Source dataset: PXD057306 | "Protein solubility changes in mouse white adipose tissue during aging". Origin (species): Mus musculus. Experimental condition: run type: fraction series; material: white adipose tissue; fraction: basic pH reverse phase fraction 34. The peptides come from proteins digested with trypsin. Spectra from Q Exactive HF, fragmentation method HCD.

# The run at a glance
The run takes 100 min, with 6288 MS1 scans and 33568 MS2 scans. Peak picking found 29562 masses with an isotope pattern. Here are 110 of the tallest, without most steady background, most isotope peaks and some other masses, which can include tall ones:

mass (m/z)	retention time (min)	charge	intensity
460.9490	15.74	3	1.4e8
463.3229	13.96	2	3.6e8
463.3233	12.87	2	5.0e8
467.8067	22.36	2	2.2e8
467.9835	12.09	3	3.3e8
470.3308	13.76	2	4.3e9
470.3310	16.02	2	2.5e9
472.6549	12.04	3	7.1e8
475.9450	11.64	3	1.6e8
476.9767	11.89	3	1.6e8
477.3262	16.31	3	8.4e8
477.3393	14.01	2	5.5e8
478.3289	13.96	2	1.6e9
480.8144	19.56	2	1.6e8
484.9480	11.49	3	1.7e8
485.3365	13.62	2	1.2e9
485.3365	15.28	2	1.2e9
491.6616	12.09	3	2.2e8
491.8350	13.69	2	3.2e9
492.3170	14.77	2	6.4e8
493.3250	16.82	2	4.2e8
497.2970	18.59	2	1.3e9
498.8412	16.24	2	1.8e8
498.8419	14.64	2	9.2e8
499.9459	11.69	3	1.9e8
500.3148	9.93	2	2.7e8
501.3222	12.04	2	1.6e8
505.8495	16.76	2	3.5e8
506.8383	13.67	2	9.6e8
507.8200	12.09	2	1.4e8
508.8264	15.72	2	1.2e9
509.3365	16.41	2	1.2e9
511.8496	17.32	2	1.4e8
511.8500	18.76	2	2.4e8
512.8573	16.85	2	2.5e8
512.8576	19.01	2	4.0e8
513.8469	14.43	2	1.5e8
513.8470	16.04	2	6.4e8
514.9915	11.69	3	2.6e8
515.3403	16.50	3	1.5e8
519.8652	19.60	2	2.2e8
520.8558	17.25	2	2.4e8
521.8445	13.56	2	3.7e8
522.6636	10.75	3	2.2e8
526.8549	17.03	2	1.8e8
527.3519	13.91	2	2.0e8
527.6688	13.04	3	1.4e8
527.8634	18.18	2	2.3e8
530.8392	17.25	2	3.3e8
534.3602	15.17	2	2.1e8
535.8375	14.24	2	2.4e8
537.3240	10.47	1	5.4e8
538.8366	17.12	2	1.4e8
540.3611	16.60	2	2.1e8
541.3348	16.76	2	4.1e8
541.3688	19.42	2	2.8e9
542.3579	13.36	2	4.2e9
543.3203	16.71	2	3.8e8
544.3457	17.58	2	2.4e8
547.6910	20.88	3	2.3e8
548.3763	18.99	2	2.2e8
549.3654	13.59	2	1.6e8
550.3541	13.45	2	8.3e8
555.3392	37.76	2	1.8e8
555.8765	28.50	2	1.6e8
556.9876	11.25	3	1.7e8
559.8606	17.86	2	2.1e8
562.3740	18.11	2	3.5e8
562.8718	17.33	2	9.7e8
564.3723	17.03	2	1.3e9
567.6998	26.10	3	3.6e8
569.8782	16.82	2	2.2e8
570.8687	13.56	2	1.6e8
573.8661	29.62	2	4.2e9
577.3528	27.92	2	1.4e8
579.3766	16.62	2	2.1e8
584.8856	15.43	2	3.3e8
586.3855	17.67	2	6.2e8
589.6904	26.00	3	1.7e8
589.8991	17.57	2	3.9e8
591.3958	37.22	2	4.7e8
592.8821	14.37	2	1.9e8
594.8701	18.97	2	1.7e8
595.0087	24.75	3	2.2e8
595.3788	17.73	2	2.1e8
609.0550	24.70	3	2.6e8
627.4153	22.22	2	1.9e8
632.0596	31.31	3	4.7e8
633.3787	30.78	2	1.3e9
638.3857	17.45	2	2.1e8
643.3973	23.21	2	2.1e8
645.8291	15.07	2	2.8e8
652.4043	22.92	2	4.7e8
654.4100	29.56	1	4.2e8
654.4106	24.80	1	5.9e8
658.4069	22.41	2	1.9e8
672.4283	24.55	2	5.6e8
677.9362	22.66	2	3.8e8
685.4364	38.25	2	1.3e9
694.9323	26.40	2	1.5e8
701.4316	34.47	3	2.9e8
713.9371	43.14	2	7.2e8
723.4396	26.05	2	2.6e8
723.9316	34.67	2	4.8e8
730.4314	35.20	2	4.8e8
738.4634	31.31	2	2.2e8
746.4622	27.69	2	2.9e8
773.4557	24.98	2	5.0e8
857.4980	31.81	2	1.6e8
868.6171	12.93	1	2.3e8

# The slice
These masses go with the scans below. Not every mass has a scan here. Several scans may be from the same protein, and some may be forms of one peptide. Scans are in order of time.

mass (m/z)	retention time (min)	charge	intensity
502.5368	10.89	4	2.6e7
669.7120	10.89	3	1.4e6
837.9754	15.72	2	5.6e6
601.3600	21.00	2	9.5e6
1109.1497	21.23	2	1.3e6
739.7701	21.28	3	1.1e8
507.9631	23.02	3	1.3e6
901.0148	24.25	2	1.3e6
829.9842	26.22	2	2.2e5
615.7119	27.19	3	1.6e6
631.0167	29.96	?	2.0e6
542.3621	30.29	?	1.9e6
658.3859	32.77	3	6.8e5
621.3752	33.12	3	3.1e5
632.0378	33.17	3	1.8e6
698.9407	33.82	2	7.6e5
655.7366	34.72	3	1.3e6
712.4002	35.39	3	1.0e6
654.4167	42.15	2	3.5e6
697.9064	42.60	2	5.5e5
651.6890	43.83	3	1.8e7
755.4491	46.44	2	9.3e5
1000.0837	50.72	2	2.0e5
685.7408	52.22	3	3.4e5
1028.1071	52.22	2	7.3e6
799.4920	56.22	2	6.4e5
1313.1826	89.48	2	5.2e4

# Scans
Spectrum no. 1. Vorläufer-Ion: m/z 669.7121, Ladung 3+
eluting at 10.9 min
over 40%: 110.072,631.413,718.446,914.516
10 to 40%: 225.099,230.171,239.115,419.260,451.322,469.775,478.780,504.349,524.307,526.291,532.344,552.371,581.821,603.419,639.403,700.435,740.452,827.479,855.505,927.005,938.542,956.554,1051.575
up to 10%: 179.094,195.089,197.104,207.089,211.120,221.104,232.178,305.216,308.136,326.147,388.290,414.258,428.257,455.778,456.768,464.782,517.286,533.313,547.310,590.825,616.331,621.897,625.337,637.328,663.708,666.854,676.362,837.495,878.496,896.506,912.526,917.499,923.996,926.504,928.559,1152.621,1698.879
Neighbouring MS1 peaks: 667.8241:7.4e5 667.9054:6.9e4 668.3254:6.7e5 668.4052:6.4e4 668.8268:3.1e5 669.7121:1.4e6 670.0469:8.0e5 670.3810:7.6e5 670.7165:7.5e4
Call: (+304.21)-NLVSHTHSSTSTK(+304.21)
Confidence: confident, 99%
Lower-ranked matches: none
Protein: Perilipin-4 (Plin4, O88492)
Assigned peaks: 110.072: imm H; 197.104: internal SH-CO; 207.089: internal SH-H2O; 211.120: internal HT-CO; 221.104: internal HT-H2O; 225.099: internal SH; 239.115: internal HT; 305.216: tag ion; 308.136: internal SHT-H2O; 326.147: internal SHT; 419.260: b1; 428.257: b5++; 451.322: y1; 469.775: b6-H2O++; 478.780: b6++; 504.349: a2; 517.286: y7-H2O++; 526.291: y7++; 532.344: b2; 547.310: b7++; 552.371: y2; 581.821: b8-H2O++; 590.825: b8++; 603.419: a3; 625.337: b9-H2O++; 631.413: b3; 639.403: y3; 663.708: parent-H2O+++; 700.435: b4-H2O; 718.446: b4; 740.452: y4; 827.479: y5; 837.495: b5-H2O; 855.505: b5; 896.506: y6-H2O; 914.516: y6; 928.559: a6; 938.542: b6-H2O; 956.554: b6; 1051.575: y7; 1152.621: y8

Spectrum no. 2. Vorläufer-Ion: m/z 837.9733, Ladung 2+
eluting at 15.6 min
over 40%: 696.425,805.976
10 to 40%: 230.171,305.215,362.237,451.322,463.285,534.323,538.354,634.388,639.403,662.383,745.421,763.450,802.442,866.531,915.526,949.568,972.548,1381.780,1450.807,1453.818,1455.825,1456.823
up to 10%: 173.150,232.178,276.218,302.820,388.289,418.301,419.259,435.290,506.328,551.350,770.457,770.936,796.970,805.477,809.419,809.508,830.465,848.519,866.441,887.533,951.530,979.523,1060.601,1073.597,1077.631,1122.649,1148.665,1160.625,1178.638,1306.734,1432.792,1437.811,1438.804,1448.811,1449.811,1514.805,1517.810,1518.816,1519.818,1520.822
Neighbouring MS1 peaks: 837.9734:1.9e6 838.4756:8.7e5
Call: (+304.21)-GTAQM(+15.99)GLGTSK(+304.21)
Confidence: confident, 99%
Lower-ranked matches: none
Protein: Perilipin-4 (Plin4, O88492)
Assigned peaks: 305.215: tag ion; 362.237: b1; 435.290: a2; 451.322: y1; 463.285: b2; 506.328: a3; 534.323: b3; 538.354: y2; 634.388: a4; 639.403: y3; 662.383: b4; 696.425: y4; 745.421: b5-CH4SO; 802.442: b6-CH4SO; 805.976: parent-CH4SO++; 809.419: b5; 809.508: y5; 848.519: y6-H2O; 866.441: b6; 866.531: y6; 915.526: b7-CH4SO; 949.568: y7-CH4SO; 951.530: a7; 972.548: b8-CH4SO; 979.523: b7; 1073.597: b9-CH4SO; 1077.631: y8-CH4SO; 1148.665: y9-CH4SO; 1160.625: b10-CH4SO

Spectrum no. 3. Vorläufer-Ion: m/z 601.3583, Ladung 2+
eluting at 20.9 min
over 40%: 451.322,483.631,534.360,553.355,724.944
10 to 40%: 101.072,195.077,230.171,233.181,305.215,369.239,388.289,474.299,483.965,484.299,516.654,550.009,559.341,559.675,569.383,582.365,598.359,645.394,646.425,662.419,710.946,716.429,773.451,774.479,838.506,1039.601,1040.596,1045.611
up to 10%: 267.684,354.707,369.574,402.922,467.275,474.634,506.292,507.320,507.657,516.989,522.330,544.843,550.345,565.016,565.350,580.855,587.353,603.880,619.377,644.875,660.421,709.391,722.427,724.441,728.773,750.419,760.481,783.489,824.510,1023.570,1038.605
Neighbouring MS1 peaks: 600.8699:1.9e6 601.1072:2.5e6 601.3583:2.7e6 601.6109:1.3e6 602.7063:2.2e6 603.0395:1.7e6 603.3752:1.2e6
Call: (+304.21)-GGSTSGK(+304.21)
Confidence: leaning, 80%
Lower-ranked matches: none
Protein: Pleckstrin homology domain-containing family G member 2 (Plekhg2, Q6KAU7), if the peptide is right
Assigned peaks: 305.215: tag ion; 451.322: y1; 506.292: b3

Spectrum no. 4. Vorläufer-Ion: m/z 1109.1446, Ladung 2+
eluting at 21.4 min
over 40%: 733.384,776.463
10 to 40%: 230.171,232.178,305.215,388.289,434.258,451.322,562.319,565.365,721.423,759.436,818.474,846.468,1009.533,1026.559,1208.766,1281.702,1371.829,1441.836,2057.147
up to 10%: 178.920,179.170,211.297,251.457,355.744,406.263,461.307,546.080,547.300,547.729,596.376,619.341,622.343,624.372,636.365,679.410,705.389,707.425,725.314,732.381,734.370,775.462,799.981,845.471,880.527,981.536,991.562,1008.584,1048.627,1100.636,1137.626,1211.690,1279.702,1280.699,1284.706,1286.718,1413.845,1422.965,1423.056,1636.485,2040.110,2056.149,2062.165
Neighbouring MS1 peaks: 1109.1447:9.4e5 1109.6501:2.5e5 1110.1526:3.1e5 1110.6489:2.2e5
Call: (+304.21)-EQGNIYK(+304.21)PNNK(+304.21)
Confidence: fairly confident, 90%
Lower-ranked matches: none
Protein: Caveolin-1 (Cav1, P49817)
Assigned peaks: 305.215: tag ion; 406.263: a1; 434.258: b1; 451.322: y1; 562.319: b2; 565.365: y2; 596.376: y5-NH3++; 619.341: b3; 679.410: y3; 705.389: a4; 721.423: b7++; 733.384: b4; 759.436: y4-NH3; 776.463: y4; 799.981: y8++; 818.474: a5; 846.468: b5; 981.536: a6; 1009.533: b6; 1100.636: parent-NH3++; 1208.766: y5; 1371.829: y6; 1413.845: a7; 1441.836: b7

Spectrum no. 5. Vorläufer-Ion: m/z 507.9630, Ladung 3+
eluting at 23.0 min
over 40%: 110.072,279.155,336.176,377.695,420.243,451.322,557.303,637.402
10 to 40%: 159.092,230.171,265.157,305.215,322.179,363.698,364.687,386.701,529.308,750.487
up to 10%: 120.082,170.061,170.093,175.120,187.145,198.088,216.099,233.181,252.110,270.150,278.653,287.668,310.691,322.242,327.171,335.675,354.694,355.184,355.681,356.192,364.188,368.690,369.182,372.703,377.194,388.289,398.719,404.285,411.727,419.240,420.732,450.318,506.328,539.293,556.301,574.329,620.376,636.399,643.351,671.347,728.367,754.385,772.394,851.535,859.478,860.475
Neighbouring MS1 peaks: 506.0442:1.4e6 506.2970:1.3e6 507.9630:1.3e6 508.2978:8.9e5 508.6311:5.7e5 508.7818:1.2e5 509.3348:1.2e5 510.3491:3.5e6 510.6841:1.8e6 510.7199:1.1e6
Call: (+304.21)-DHNTIWK(+304.21)
Confidence: confident, 99%
Lower-ranked matches: none
Protein: D-amino-acid oxidase (Dao, P18894)
Assigned peaks: 110.072: imm H; 159.092: imm W; 198.088: internal NT-H2O; 216.099: internal NT; 252.110: internal HN; 270.150: b2-H2O++; 279.155: b2++; 305.215: tag ion; 310.691: y2-NH3++; 327.171: b3-H2O++; 336.176: b3++; 377.695: b4-H2O++; 386.701: b4++; 420.243: b1; 451.322: y1; 529.308: a2; 539.293: b2-H2O; 557.303: b2; 620.376: y2-NH3; 637.402: y2; 643.351: a3; 671.347: b3; 750.487: y3; 754.385: b4-H2O; 772.394: b4; 851.535: y4

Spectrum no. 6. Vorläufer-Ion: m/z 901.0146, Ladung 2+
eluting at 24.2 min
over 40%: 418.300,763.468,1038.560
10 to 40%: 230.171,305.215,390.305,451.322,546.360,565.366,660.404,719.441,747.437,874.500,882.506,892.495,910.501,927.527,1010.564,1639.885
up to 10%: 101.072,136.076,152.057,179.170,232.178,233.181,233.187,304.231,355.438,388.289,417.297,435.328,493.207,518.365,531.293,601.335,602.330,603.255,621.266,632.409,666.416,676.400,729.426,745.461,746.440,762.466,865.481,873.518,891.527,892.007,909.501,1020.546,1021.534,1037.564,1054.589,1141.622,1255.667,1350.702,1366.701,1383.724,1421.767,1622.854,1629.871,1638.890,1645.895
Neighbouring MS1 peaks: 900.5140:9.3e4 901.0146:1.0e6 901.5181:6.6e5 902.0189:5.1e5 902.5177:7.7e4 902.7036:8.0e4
Call: (+304.21)-LQNSYQPTNK(+304.21)
Confidence: confident, 99%
Lower-ranked matches: none
Protein: Probable ATP-dependent RNA helicase DDX46 (Ddx46, Q569Z5)
Assigned peaks: 101.072: imm Q; 136.076: imm Y; 305.215: tag ion; 390.305: a1; 418.300: b1; 451.322: y1; 493.207: internal QNSY; 518.365: a2; 546.360: b2; 565.366: y2; 632.409: a3; 660.404: b3; 666.416: y3; 719.441: a4; 729.426: b4-H2O; 745.461: y4-H2O; 746.440: y4-NH3; 747.437: b4; 763.468: y4; 873.518: y5-H2O; 874.500: y5-NH3; 882.506: a5; 891.527: y5; 892.007: parent-H2O++; 892.495: parent-NH3++; 910.501: b5; 1010.564: a6; 1020.546: b6-H2O; 1021.534: b6-NH3; 1037.564: y6-NH3; 1038.560: b6; 1054.589: y6; 1141.622: y7; 1255.667: y8; 1350.702: b9; 1366.701: y9-NH3; 1383.724: y9

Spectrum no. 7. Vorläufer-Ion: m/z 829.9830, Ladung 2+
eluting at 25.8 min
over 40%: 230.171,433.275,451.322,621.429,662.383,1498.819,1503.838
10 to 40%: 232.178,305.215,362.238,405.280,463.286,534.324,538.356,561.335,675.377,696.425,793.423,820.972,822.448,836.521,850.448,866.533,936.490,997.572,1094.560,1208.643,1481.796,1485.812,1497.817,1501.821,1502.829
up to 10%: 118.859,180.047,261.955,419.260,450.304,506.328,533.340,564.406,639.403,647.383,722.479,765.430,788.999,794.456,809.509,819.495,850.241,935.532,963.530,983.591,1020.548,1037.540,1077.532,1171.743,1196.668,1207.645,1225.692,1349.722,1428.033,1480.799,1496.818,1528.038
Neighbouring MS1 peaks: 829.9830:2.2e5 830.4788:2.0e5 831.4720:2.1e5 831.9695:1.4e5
Compared with scan 2, this peptide measures about 15.98 Da lighter. Shared peaks include scan 2's b3, b4, y1, y2, y3, y4, y5 and y6. Moved by the same mass: that scan's b5 to 793.423, b6 to 850.448, b7 to 963.530.
Call: (+304.21)-GTAQMGLGTSK(+304.21)
Confidence: fairly confident, 90%
Lower-ranked matches: none
Protein: Perilipin-4 (Plin4, O88492)
Assigned peaks: 305.215: tag ion; 362.238: b1; 451.322: y1; 463.286: b2; 506.328: a3; 534.324: b3; 538.356: y2; 639.403: y3; 662.383: b4; 696.425: y4; 765.430: a5; 793.423: b5; 809.509: y5; 820.972: parent-H2O++; 850.448: b6; 866.533: y6; 935.532: a7; 963.530: b7; 997.572: y7; 1020.548: b8; 1196.668: y9; 1208.643: b10
Probable second peptide in the scan: (+304.21)-QQNFNTGIK(+304.21)/2 at m/z 829.48, with 561.335: b2; 564.406: y2; 621.429: y3; 675.377: b3; 722.479: y4; 822.448: b4; 836.521: y5; 936.490: b5; 983.591: y6; 1037.540: b6; 1094.560: b7; 1207.645: b8; 1225.692: y8

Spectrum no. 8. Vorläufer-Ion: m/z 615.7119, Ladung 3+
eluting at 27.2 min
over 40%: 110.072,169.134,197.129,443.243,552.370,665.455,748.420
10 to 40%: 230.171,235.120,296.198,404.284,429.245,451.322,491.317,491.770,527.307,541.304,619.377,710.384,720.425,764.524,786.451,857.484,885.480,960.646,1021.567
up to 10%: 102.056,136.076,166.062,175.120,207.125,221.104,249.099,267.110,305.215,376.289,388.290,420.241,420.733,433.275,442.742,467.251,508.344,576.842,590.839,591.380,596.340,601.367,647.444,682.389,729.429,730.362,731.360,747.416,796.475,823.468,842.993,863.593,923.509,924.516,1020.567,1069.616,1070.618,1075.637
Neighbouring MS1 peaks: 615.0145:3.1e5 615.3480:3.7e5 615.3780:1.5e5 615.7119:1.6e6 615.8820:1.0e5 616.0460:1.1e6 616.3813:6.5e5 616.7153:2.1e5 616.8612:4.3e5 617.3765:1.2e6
Call: (+304.21)-VSQEHPVVLTK(+304.21)
Confidence: confident, 99%
Lower-ranked matches: none
Protein: Carbamoyl-phosphate synthase [ammonia], mitochondrial (Cps1, Q8C196)
Assigned peaks: 102.056: imm E; 110.072: imm H; 169.134: internal PV-CO; 197.129: internal PV; 207.125: internal HP-CO; 235.120: internal HP; 249.099: internal EH-H2O; 267.110: internal EH; 296.198: internal PVV; 305.215: tag ion; 376.289: a1; 404.284: b1; 443.243: b5++; 451.322: y1; 491.317: b2; 491.770: b6++; 541.304: b7++; 552.370: y2; 590.839: b8++; 591.380: a3; 601.367: b3-H2O; 619.377: b3; 647.444: y3-H2O; 665.455: y3; 720.425: a4; 748.420: b4; 764.524: y4; 857.484: a5; 863.593: y5; 885.480: b5; 960.646: y6
Probable second peptide in the scan: (+304.21)-QYNIPHGPIVGSTR/3 at m/z 615.01, with 175.120: y1; 596.340: b2; 710.384: b3; 729.429: y7; 786.451: y8; 823.468: b4; 923.509: y9; 1020.567: y10

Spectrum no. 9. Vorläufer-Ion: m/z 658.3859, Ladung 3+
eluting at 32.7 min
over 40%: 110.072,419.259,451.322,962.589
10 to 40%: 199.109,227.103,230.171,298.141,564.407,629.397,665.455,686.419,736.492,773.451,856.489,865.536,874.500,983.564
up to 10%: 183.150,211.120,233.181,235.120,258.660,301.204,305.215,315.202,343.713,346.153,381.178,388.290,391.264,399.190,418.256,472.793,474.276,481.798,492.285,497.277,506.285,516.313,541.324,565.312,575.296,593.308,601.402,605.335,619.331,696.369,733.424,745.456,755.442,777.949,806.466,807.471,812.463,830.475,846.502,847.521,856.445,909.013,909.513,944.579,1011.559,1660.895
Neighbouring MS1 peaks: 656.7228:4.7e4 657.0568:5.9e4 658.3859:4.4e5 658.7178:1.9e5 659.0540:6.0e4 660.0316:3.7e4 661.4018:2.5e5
Call: (+304.21)-NPLGSTHPEATLK(+304.21)
Confidence: confident, 99%
Lower-ranked matches: none
Protein: Lipopolysaccharide-responsive and beige-like anchor protein (Lrba, Q9ESE1)
Assigned peaks: 110.072: imm H; 199.109: internal PE-CO; 227.103: internal PE; 235.120: internal HP; 298.141: internal PEA; 305.215: tag ion; 391.264: a1; 399.190: internal PEAT; 419.259: b1; 451.322: y1; 472.793: y6-H2O++; 481.798: y6++; 497.277: b7-H2O++; 506.285: b7++; 516.313: b2; 541.324: y7-H2O++; 564.407: y2; 593.308: internal PLGSTH; 601.402: a3; 619.331: b9++; 629.397: b3; 665.455: y3; 686.419: b4; 696.369: b11-H2O++; 736.492: y4; 745.456: a5; 755.442: b5-H2O; 773.451: b5; 777.949: y12++; 846.502: a6; 847.521: y5-H2O; 856.489: b6-H2O; 865.536: y5; 874.500: b6; 944.579: y6-H2O; 962.589: y6; 983.564: a7; 1011.559: b7

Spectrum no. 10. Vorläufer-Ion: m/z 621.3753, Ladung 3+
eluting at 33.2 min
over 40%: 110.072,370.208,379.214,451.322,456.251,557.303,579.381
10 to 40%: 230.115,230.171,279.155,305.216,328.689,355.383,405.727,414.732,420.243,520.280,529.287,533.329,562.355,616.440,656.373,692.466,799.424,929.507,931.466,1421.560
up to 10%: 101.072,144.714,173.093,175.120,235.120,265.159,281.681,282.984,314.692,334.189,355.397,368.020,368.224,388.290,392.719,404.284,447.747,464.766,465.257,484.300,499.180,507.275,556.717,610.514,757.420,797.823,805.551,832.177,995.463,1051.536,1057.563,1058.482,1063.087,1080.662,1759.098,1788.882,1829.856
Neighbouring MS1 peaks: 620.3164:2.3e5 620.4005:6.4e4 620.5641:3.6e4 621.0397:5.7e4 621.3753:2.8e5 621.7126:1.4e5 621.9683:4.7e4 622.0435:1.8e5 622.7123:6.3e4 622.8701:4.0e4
Call: (+304.21)-DHVTATQLIQK(+304.21)
Confidence: confident, 99%
Lower-ranked matches: none
Protein: Lipopolysaccharide-responsive and beige-like anchor protein (Lrba, Q9ESE1)
Assigned peaks: 101.072: imm Q; 110.072: imm H; 173.093: internal TA; 230.115: internal TQ; 279.155: b2++; 281.681: y2-NH3++; 305.216: tag ion; 328.689: b3++; 370.208: b4-H2O++; 379.214: b4++; 405.727: b5-H2O++; 414.732: b5++; 420.243: b1; 451.322: y1; 456.251: b6-H2O++; 465.257: b6++; 520.280: b7-H2O++; 529.287: b7++; 557.303: b2; 562.355: y2-NH3; 579.381: y2; 656.373: b3; 692.466: y3; 757.420: b4; 805.551: y4; 929.507: b6; 1057.563: b7

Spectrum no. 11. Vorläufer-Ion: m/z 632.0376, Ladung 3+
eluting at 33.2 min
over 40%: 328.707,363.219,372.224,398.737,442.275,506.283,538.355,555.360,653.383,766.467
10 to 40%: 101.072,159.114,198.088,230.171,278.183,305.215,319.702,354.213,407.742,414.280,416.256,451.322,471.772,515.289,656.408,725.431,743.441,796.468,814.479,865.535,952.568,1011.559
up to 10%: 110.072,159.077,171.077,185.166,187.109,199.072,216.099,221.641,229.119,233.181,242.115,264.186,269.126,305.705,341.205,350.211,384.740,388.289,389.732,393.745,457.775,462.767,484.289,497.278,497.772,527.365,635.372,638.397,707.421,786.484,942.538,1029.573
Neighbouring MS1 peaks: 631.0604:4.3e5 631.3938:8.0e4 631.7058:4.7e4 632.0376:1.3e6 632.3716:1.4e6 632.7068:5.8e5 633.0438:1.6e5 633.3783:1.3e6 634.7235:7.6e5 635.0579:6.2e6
Call: (+304.21)-HLTSAQSVLDSK(+304.21)
Confidence: confident, 99%
Lower-ranked matches: none
Protein: 3-beta-hydroxysteroid-Delta(8),Delta(7)-isomerase (Ebp, P70245)
Assigned peaks: 101.072: imm Q; 110.072: imm H; 159.077: internal SA; 159.114: internal SV-CO; 187.109: internal SV; 198.088: internal QS-H2O; 216.099: internal QS; 221.641: b1++; 229.119: internal LD; 278.183: b2++; 305.215: tag ion; 319.702: b3-H2O++; 328.707: b3++; 363.219: b4-H2O++; 372.224: b4++; 398.737: b5-H2O++; 407.742: b5++; 414.280: a1; 442.275: b1; 451.322: y1; 462.767: b6-H2O++; 471.772: b6++; 506.283: b7-H2O++; 515.289: b7++; 527.365: a2; 538.355: y2; 555.360: b2; 635.372: y3-H2O; 638.397: b3-H2O; 653.383: y3; 656.408: b3; 725.431: b4-H2O; 743.441: b4; 766.467: y4; 786.484: a5; 796.468: b5-H2O; 814.479: b5; 865.535: y5; 942.538: b6; 952.568: y6; 1011.559: b7-H2O; 1029.573: b7

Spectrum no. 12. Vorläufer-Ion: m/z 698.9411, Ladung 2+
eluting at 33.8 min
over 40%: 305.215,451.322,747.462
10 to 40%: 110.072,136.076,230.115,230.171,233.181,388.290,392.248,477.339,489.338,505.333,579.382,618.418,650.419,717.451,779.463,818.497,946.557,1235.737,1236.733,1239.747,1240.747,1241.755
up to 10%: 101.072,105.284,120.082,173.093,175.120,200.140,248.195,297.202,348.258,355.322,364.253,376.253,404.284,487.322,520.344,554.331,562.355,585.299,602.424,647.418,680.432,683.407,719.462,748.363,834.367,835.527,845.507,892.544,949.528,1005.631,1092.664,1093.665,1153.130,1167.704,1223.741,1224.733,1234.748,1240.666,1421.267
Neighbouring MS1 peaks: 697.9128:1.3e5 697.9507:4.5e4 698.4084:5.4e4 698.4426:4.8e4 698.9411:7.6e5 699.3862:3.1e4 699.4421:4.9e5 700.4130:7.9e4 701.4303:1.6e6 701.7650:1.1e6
Call: (+304.21)-SLIEAQK(+304.21)
Confidence: leaning, 75%
Lower-ranked matches: (+304.21)-SLLEAQK(+304.21) - doubtful, 10%; (+304.21)-SILEAQK(+304.21) - doubtful, 10%
The sequence fits with Ile and with Leu.
Protein: Histone deacetylase 4 (Hdac4, Q6NZM9) (or a close relative)
Assigned peaks for the first candidate: 101.072: imm Q; 305.215: tag ion; 364.253: a1; 392.248: b1; 451.322: y1; 477.339: a2; 487.322: b2-H2O; 505.333: b2; 562.355: y2-NH3; 579.382: y2; 618.418: b3; 650.419: y3; 719.462: a4; 747.462: b4; 779.463: y4; 818.497: b5; 892.544: y5; 946.557: b6; 1005.631: y6

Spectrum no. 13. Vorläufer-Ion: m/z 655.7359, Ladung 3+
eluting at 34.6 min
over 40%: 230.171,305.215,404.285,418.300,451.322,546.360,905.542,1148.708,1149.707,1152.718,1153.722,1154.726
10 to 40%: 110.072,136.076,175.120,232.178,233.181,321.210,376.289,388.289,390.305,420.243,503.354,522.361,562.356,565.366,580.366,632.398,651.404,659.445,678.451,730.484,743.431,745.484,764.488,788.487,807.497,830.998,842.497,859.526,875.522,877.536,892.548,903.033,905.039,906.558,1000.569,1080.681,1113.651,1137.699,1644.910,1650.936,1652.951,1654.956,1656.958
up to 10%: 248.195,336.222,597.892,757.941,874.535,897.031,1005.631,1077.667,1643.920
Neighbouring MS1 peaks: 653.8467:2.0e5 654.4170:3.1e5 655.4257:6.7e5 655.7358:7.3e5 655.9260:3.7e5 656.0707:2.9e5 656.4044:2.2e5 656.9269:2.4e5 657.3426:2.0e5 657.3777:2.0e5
Call: (+304.21)-DK(+304.21)LGTVYEK(+304.21)
Confidence: confident, 99%
Lower-ranked matches: none
Protein: Heat shock 70 kDa protein 4L (Hspa4l, P48722)
Assigned peaks: 136.076: imm Y; 305.215: tag ion; 420.243: b1; 451.322: y1; 562.356: b5++; 580.366: y2; 743.431: y3; 757.941: b8++; 842.497: y4; 1000.569: y6; 1005.631: b4-NH3; 1113.651: y7

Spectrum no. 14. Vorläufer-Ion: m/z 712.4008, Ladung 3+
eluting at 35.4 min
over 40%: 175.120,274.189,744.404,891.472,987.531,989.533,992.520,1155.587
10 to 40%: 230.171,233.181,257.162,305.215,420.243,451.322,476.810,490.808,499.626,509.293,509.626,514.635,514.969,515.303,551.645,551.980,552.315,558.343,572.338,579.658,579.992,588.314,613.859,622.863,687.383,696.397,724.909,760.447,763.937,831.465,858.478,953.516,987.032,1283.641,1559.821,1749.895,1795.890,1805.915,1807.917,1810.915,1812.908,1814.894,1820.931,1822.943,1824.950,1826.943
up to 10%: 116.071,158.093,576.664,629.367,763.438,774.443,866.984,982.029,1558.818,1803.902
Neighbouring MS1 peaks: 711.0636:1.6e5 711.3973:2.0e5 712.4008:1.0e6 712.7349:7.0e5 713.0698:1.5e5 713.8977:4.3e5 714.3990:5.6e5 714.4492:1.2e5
Call: (+304.21)-DK(+304.21)QYTFGVGGAEVR
Confidence: confident, 99%
Lower-ranked matches: none
Protein: C-reactive protein (Crp, P14847)
Assigned peaks: 158.093: y1-NH3; 175.120: y1; 257.162: y2-NH3; 274.189: y2; 305.215: tag ion; 420.243: b1; 490.808: b3++; 572.338: b4++; 588.314: y6; 613.859: b5-H2O++; 622.863: b5++; 687.383: y7; 696.397: b6++; 724.909: b7++; 744.404: y8; 774.443: b8++; 831.465: b10++; 858.478: y13++; 866.984: b11++; 891.472: y9; 992.520: y10; 1155.587: y11; 1283.641: y12

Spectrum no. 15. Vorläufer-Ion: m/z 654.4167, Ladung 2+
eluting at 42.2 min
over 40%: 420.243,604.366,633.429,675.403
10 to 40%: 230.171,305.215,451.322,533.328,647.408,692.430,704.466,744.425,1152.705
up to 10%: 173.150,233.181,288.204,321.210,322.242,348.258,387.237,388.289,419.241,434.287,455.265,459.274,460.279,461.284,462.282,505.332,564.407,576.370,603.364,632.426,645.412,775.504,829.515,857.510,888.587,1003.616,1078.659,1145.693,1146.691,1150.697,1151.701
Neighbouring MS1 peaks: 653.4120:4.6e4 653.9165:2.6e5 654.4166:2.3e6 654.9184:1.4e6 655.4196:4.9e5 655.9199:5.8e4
Call: (+304.21)-DIAPGVK(+304.21)
Confidence: leaning, 80%
Lower-ranked matches: none
Protein: Protein mono-ADP-ribosyltransferase PARP14 (Parp14, Q2EMV9), if the peptide is right
Assigned peaks: 305.215: tag ion; 420.243: b1; 451.322: y1; 505.332: a2; 533.328: b2; 576.370: a3; 604.366: b3; 645.412: parent-H2O++; 704.466: y4; 775.504: y5; 829.515: a6; 857.510: b6; 888.587: y6

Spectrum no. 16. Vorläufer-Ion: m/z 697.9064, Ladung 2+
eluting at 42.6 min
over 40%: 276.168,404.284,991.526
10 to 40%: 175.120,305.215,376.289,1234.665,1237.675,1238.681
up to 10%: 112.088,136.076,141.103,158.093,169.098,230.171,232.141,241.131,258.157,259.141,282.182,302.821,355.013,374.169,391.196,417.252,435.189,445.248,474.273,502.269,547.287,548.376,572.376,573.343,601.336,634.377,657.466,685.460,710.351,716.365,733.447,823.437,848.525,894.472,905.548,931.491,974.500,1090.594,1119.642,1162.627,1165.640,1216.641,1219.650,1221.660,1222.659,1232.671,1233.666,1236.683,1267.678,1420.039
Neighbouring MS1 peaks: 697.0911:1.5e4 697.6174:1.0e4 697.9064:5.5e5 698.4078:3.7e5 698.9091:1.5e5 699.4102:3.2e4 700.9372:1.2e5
Call: (+304.21)-VPAIYGVDTR
Confidence: confident, 99%
Lower-ranked matches: none
Protein: Carbamoyl-phosphate synthase [ammonia], mitochondrial (Cps1, Q8C196)
Assigned peaks: 112.088: imm R-NH3; 136.076: imm Y; 141.103: internal PA-CO; 158.093: y1-NH3; 169.098: internal PA; 175.120: y1; 258.157: y2-H2O; 259.141: y2-NH3; 276.168: y2; 282.182: internal PAI; 305.215: tag ion; 374.169: y3-NH3; 376.289: a1; 391.196: y3; 404.284: b1; 435.189: internal YGVD; 445.248: internal PAIY; 502.269: internal PAIYG; 547.287: y5; 572.376: b3; 601.336: internal PAIYGV; 657.466: a4; 685.460: b4; 710.351: y6; 823.437: y7; 848.525: b5; 894.472: y8; 905.548: b6; 974.500: y9-NH3; 991.526: y9; 1119.642: b8

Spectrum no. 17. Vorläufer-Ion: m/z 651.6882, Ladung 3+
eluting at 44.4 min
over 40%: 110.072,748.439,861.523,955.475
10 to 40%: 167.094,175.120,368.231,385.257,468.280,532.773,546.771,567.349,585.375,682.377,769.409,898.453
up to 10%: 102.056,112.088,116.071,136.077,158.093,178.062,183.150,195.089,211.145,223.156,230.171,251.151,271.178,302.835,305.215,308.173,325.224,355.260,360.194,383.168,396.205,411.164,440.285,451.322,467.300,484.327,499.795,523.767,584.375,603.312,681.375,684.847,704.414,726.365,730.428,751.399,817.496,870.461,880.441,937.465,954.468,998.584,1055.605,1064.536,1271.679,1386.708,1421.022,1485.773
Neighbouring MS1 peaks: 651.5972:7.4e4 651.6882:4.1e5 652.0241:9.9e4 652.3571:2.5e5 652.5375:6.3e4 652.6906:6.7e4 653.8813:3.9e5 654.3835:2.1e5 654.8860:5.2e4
Call: (+304.21)-YVDSEGHLYTVPIR
Confidence: confident, 99%
Lower-ranked matches: none
Protein: Caveolin-1 (Cav1, P49817)
Assigned peaks: 102.056: imm E; 110.072: imm H; 112.088: imm R-NH3; 136.077: imm Y; 158.093: y1-NH3; 167.094: internal GH-CO; 175.120: y1; 183.150: internal PI-CO; 195.089: internal GH; 211.145: internal PI; 223.156: internal HL-CO; 251.151: internal HL; 271.178: y2-NH3; 305.215: tag ion; 308.173: internal GHL; 368.231: y3-NH3; 385.257: y3; 411.164: internal SEGH; 440.285: a1; 467.300: y4-NH3; 468.280: b1; 484.327: y4; 499.795: y8++; 546.771: b7++; 567.349: b2; 585.375: y5; 603.312: b8++; 682.377: b3; 684.847: b9++; 726.365: b10-H2O++; 730.428: y6-H2O; 748.439: y6; 751.399: b4-H2O; 769.409: b4; 861.523: y7; 870.461: a5; 880.441: b5-H2O; 898.453: b5; 937.465: b6-H2O; 955.475: b6; 998.584: y8; 1055.605: y9; 1271.679: y11; 1386.708: y12; 1485.773: y13

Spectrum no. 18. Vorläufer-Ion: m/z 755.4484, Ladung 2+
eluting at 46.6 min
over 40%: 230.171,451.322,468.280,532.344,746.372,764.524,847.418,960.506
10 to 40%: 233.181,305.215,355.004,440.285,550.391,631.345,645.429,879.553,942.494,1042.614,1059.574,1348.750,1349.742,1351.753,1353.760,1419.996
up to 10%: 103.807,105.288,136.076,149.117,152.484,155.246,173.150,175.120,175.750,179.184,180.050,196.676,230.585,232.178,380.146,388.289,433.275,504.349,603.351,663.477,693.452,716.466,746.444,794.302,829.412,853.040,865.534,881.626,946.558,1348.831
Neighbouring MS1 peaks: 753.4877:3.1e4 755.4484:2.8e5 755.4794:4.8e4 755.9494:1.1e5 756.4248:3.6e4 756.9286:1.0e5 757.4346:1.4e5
Call: (+304.21)-YYDTLVK(+304.21)
Confidence: confident, 99%
Lower-ranked matches: none
Protein: Ras GTPase-activating-like protein IQGAP2 (Iqgap2, Q3UQ44)
Assigned peaks: 136.076: imm Y; 305.215: tag ion; 380.146: internal YDT; 451.322: y1; 468.280: b1; 550.391: y2; 603.351: a2; 631.345: b2; 663.477: y3; 746.372: b3; 746.444: parent-H2O++; 764.524: y4; 829.412: b4-H2O; 847.418: b4; 879.553: y5; 942.494: b5-H2O; 960.506: b5; 1042.614: y6; 1059.574: b6

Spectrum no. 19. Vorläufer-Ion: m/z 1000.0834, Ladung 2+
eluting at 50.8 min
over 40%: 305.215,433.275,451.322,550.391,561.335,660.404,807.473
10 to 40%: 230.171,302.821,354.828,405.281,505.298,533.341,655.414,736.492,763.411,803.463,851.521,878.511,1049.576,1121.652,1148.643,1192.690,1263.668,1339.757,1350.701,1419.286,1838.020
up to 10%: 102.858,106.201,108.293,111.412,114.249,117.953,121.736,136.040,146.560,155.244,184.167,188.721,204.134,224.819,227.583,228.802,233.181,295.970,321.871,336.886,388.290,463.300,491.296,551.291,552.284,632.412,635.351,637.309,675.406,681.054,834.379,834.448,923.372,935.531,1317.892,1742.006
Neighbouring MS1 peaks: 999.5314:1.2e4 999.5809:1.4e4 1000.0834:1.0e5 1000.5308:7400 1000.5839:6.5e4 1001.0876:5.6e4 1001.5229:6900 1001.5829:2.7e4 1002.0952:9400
Call: (+304.21)-QQVFAGNVDSVVK(+304.21)
Confidence: confident, 99%
Lower-ranked matches: none
Protein: Ras GTPase-activating-like protein IQGAP2 (Iqgap2, Q3UQ44)
Assigned peaks: 305.215: tag ion; 405.281: a1; 433.275: b1; 451.322: y1; 533.341: a2; 550.391: y2; 561.335: b2; 632.412: a3; 660.404: b3; 736.492: y4; 807.473: b4; 851.521: y5; 878.511: b5; 935.531: b6; 1049.576: b7; 1121.652: y8; 1148.643: b8; 1192.690: y9; 1263.668: b9; 1339.757: y10; 1350.701: b10

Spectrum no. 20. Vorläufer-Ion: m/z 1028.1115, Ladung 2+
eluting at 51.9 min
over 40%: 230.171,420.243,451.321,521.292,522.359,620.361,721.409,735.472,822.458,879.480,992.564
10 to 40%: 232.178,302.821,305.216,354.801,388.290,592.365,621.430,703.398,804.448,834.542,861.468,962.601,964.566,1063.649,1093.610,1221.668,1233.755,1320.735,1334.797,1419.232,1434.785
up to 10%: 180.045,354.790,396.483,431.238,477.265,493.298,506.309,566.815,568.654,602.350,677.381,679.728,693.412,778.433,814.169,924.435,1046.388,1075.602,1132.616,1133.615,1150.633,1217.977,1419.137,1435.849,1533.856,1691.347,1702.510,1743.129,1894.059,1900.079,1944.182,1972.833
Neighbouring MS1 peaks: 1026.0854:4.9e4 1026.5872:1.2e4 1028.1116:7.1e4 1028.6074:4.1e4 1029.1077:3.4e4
Call: (+304.21)-DTVTTGLTGAVNVAK(+304.21)
Confidence: confident, 99%
Lower-ranked matches: none
Protein: Perilipin-4 (Plin4, O88492)
Assigned peaks: 305.216: tag ion; 420.243: b1; 451.321: y1; 493.298: a2; 521.292: b2; 522.359: y2; 592.365: a3; 602.350: b3-H2O; 620.361: b3; 621.430: y3; 693.412: a4; 703.398: b4-H2O; 721.409: b4; 735.472: y4; 804.448: b5-H2O; 822.458: b5; 834.542: y5; 861.468: b6-H2O; 879.480: b6; 962.601: y7; 964.566: a7; 992.564: b7; 1063.649: y8; 1075.602: b8-H2O; 1093.610: b8; 1132.616: b9-H2O; 1133.615: b9-H2O iso1; 1150.633: b9; 1221.668: b10; 1233.755: y10; 1320.735: b11; 1334.797: y11; 1434.785: b12; 1435.849: y12; 1533.856: b13

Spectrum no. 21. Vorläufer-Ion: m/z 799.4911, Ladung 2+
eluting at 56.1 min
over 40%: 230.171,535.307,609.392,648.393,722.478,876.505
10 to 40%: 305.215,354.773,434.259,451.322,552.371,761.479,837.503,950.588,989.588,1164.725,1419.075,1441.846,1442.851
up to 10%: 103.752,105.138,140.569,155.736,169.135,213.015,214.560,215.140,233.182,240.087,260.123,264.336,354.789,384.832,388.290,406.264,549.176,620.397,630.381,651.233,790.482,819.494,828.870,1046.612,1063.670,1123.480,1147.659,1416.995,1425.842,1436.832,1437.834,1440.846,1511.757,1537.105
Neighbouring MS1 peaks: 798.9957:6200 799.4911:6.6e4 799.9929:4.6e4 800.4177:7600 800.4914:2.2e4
Call: (+304.21)-ETLIDLGTK(+304.21)
Confidence: confident, 99%
Lower-ranked matches: none
Protein: Carbamoyl-phosphate synthase [ammonia], mitochondrial (Cps1, Q8C196)
Assigned peaks: 215.140: internal TL; 305.215: tag ion; 406.264: a1; 434.259: b1; 451.322: y1; 535.307: b2; 552.371: y2; 609.392: y3; 620.397: a3; 630.381: b3-H2O; 648.393: b3; 722.478: y4; 761.479: b4; 790.482: parent-H2O++; 819.494: y5-H2O; 837.503: y5; 876.505: b5; 950.588: y6; 989.588: b6; 1046.612: b7; 1063.670: y7; 1147.659: b8; 1164.725: y8

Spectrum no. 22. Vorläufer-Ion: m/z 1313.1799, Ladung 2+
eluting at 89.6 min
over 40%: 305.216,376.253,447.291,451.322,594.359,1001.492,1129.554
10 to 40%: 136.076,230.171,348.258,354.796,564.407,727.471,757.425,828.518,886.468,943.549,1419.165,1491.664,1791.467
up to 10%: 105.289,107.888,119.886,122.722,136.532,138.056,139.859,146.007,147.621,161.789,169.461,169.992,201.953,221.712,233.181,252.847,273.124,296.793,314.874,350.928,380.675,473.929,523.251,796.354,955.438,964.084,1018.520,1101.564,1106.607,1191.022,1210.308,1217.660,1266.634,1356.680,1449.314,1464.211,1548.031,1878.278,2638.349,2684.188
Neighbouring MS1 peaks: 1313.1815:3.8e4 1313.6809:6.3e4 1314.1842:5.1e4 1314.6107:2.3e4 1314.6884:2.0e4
Call: (+304.21)-AAFYEDQINYYDTYIK(+304.21)
Confidence: confident, 99%
Lower-ranked matches: none
Protein: Ras GTPase-activating-like protein IQGAP2 (Iqgap2, Q3UQ44)
Assigned peaks: 136.076: imm Y; 305.216: tag ion; 348.258: a1; 376.253: b1; 447.291: b2; 451.322: y1; 564.407: y2; 594.359: b3; 727.471: y3; 757.425: b4; 828.518: y4; 886.468: b5; 943.549: y5; 1001.492: b6; 1101.564: a7; 1106.607: y6; 1129.554: b7; 1356.680: b9

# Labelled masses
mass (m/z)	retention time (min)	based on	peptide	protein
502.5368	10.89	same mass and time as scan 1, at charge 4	(+304.21)-NLVSHTHSSTSTK(+304.21)	Plin4
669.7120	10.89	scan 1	(+304.21)-NLVSHTHSSTSTK(+304.21)	Plin4
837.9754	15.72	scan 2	(+304.21)-GTAQM(+15.99)GLGTSK(+304.21)	Plin4
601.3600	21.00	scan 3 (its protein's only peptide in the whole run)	(+304.21)-GGSTSGK(+304.21) (uncertain)	Plekhg2, if the peptide is right (rests on one peptide)
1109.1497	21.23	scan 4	(+304.21)-EQGNIYK(+304.21)PNNK(+304.21)	Cav1
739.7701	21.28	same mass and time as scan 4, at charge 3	(+304.21)-EQGNIYK(+304.21)PNNK(+304.21)	Cav1
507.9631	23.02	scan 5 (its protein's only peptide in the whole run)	(+304.21)-DHNTIWK(+304.21)	Dao (rests on one peptide)
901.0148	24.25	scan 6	(+304.21)-LQNSYQPTNK(+304.21)	Ddx46
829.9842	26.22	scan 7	(+304.21)-GTAQMGLGTSK(+304.21)	Plin4
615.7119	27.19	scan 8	(+304.21)-VSQEHPVVLTK(+304.21)	Cps1
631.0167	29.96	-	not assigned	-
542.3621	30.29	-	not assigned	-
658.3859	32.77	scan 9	(+304.21)-NPLGSTHPEATLK(+304.21)	Lrba
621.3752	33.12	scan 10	(+304.21)-DHVTATQLIQK(+304.21)	Lrba
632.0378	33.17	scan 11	(+304.21)-HLTSAQSVLDSK(+304.21)	Ebp
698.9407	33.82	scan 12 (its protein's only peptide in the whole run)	(+304.21)-SLIEAQK(+304.21) (I or L uncertain)	Hdac4 (or a close relative) (rests on one peptide)
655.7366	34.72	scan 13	(+304.21)-DK(+304.21)LGTVYEK(+304.21)	Hspa4l
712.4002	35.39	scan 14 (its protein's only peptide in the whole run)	(+304.21)-DK(+304.21)QYTFGVGGAEVR	Crp (rests on one peptide)
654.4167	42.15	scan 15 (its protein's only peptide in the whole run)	(+304.21)-DIAPGVK(+304.21) (uncertain)	Parp14, if the peptide is right (rests on one peptide)
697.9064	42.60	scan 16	(+304.21)-VPAIYGVDTR	Cps1
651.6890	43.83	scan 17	(+304.21)-YVDSEGHLYTVPIR	Cav1
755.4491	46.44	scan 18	(+304.21)-YYDTLVK(+304.21)	Iqgap2
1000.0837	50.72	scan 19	(+304.21)-QQVFAGNVDSVVK(+304.21)	Iqgap2
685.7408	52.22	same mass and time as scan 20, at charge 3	(+304.21)-DTVTTGLTGAVNVAK(+304.21)	Plin4
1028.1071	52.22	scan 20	(+304.21)-DTVTTGLTGAVNVAK(+304.21)	Plin4
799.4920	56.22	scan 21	(+304.21)-ETLIDLGTK(+304.21)	Cps1
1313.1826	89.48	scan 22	(+304.21)-AAFYEDQINYYDTYIK(+304.21)	Iqgap2

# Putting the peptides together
- Scans 1, 2, 7 and 20: 3 peptides of Perilipin-4 (Plin4, O88492). These scans cover residues 34-46, 231-245 and 378-388 of its 1403 residues.
- Scans 4 and 17: 2 peptides of Caveolin-1 (Cav1, P49817). These scans cover residues 6-30 of its 178 residues.
- Scans 8, 16 and 21: 3 peptides of Carbamoyl-phosphate synthase [ammonia], mitochondrial (Cps1, Q8C196). These scans cover residues 158-167, 604-612 and 1158-1168 of its 1500 residues.
- Scans 9 and 10: 2 peptides of Lipopolysaccharide-responsive and beige-like anchor protein (Lrba, Q9ESE1). These scans cover residues 1950-1960 and 2002-2014 of its 2856 residues.
- Scans 18, 19 and 22: 3 peptides of Ras GTPase-activating-like protein IQGAP2 (Iqgap2, Q3UQ44). These scans cover residues 579-585, 714-726 and 1432-1447 of its 1575 residues.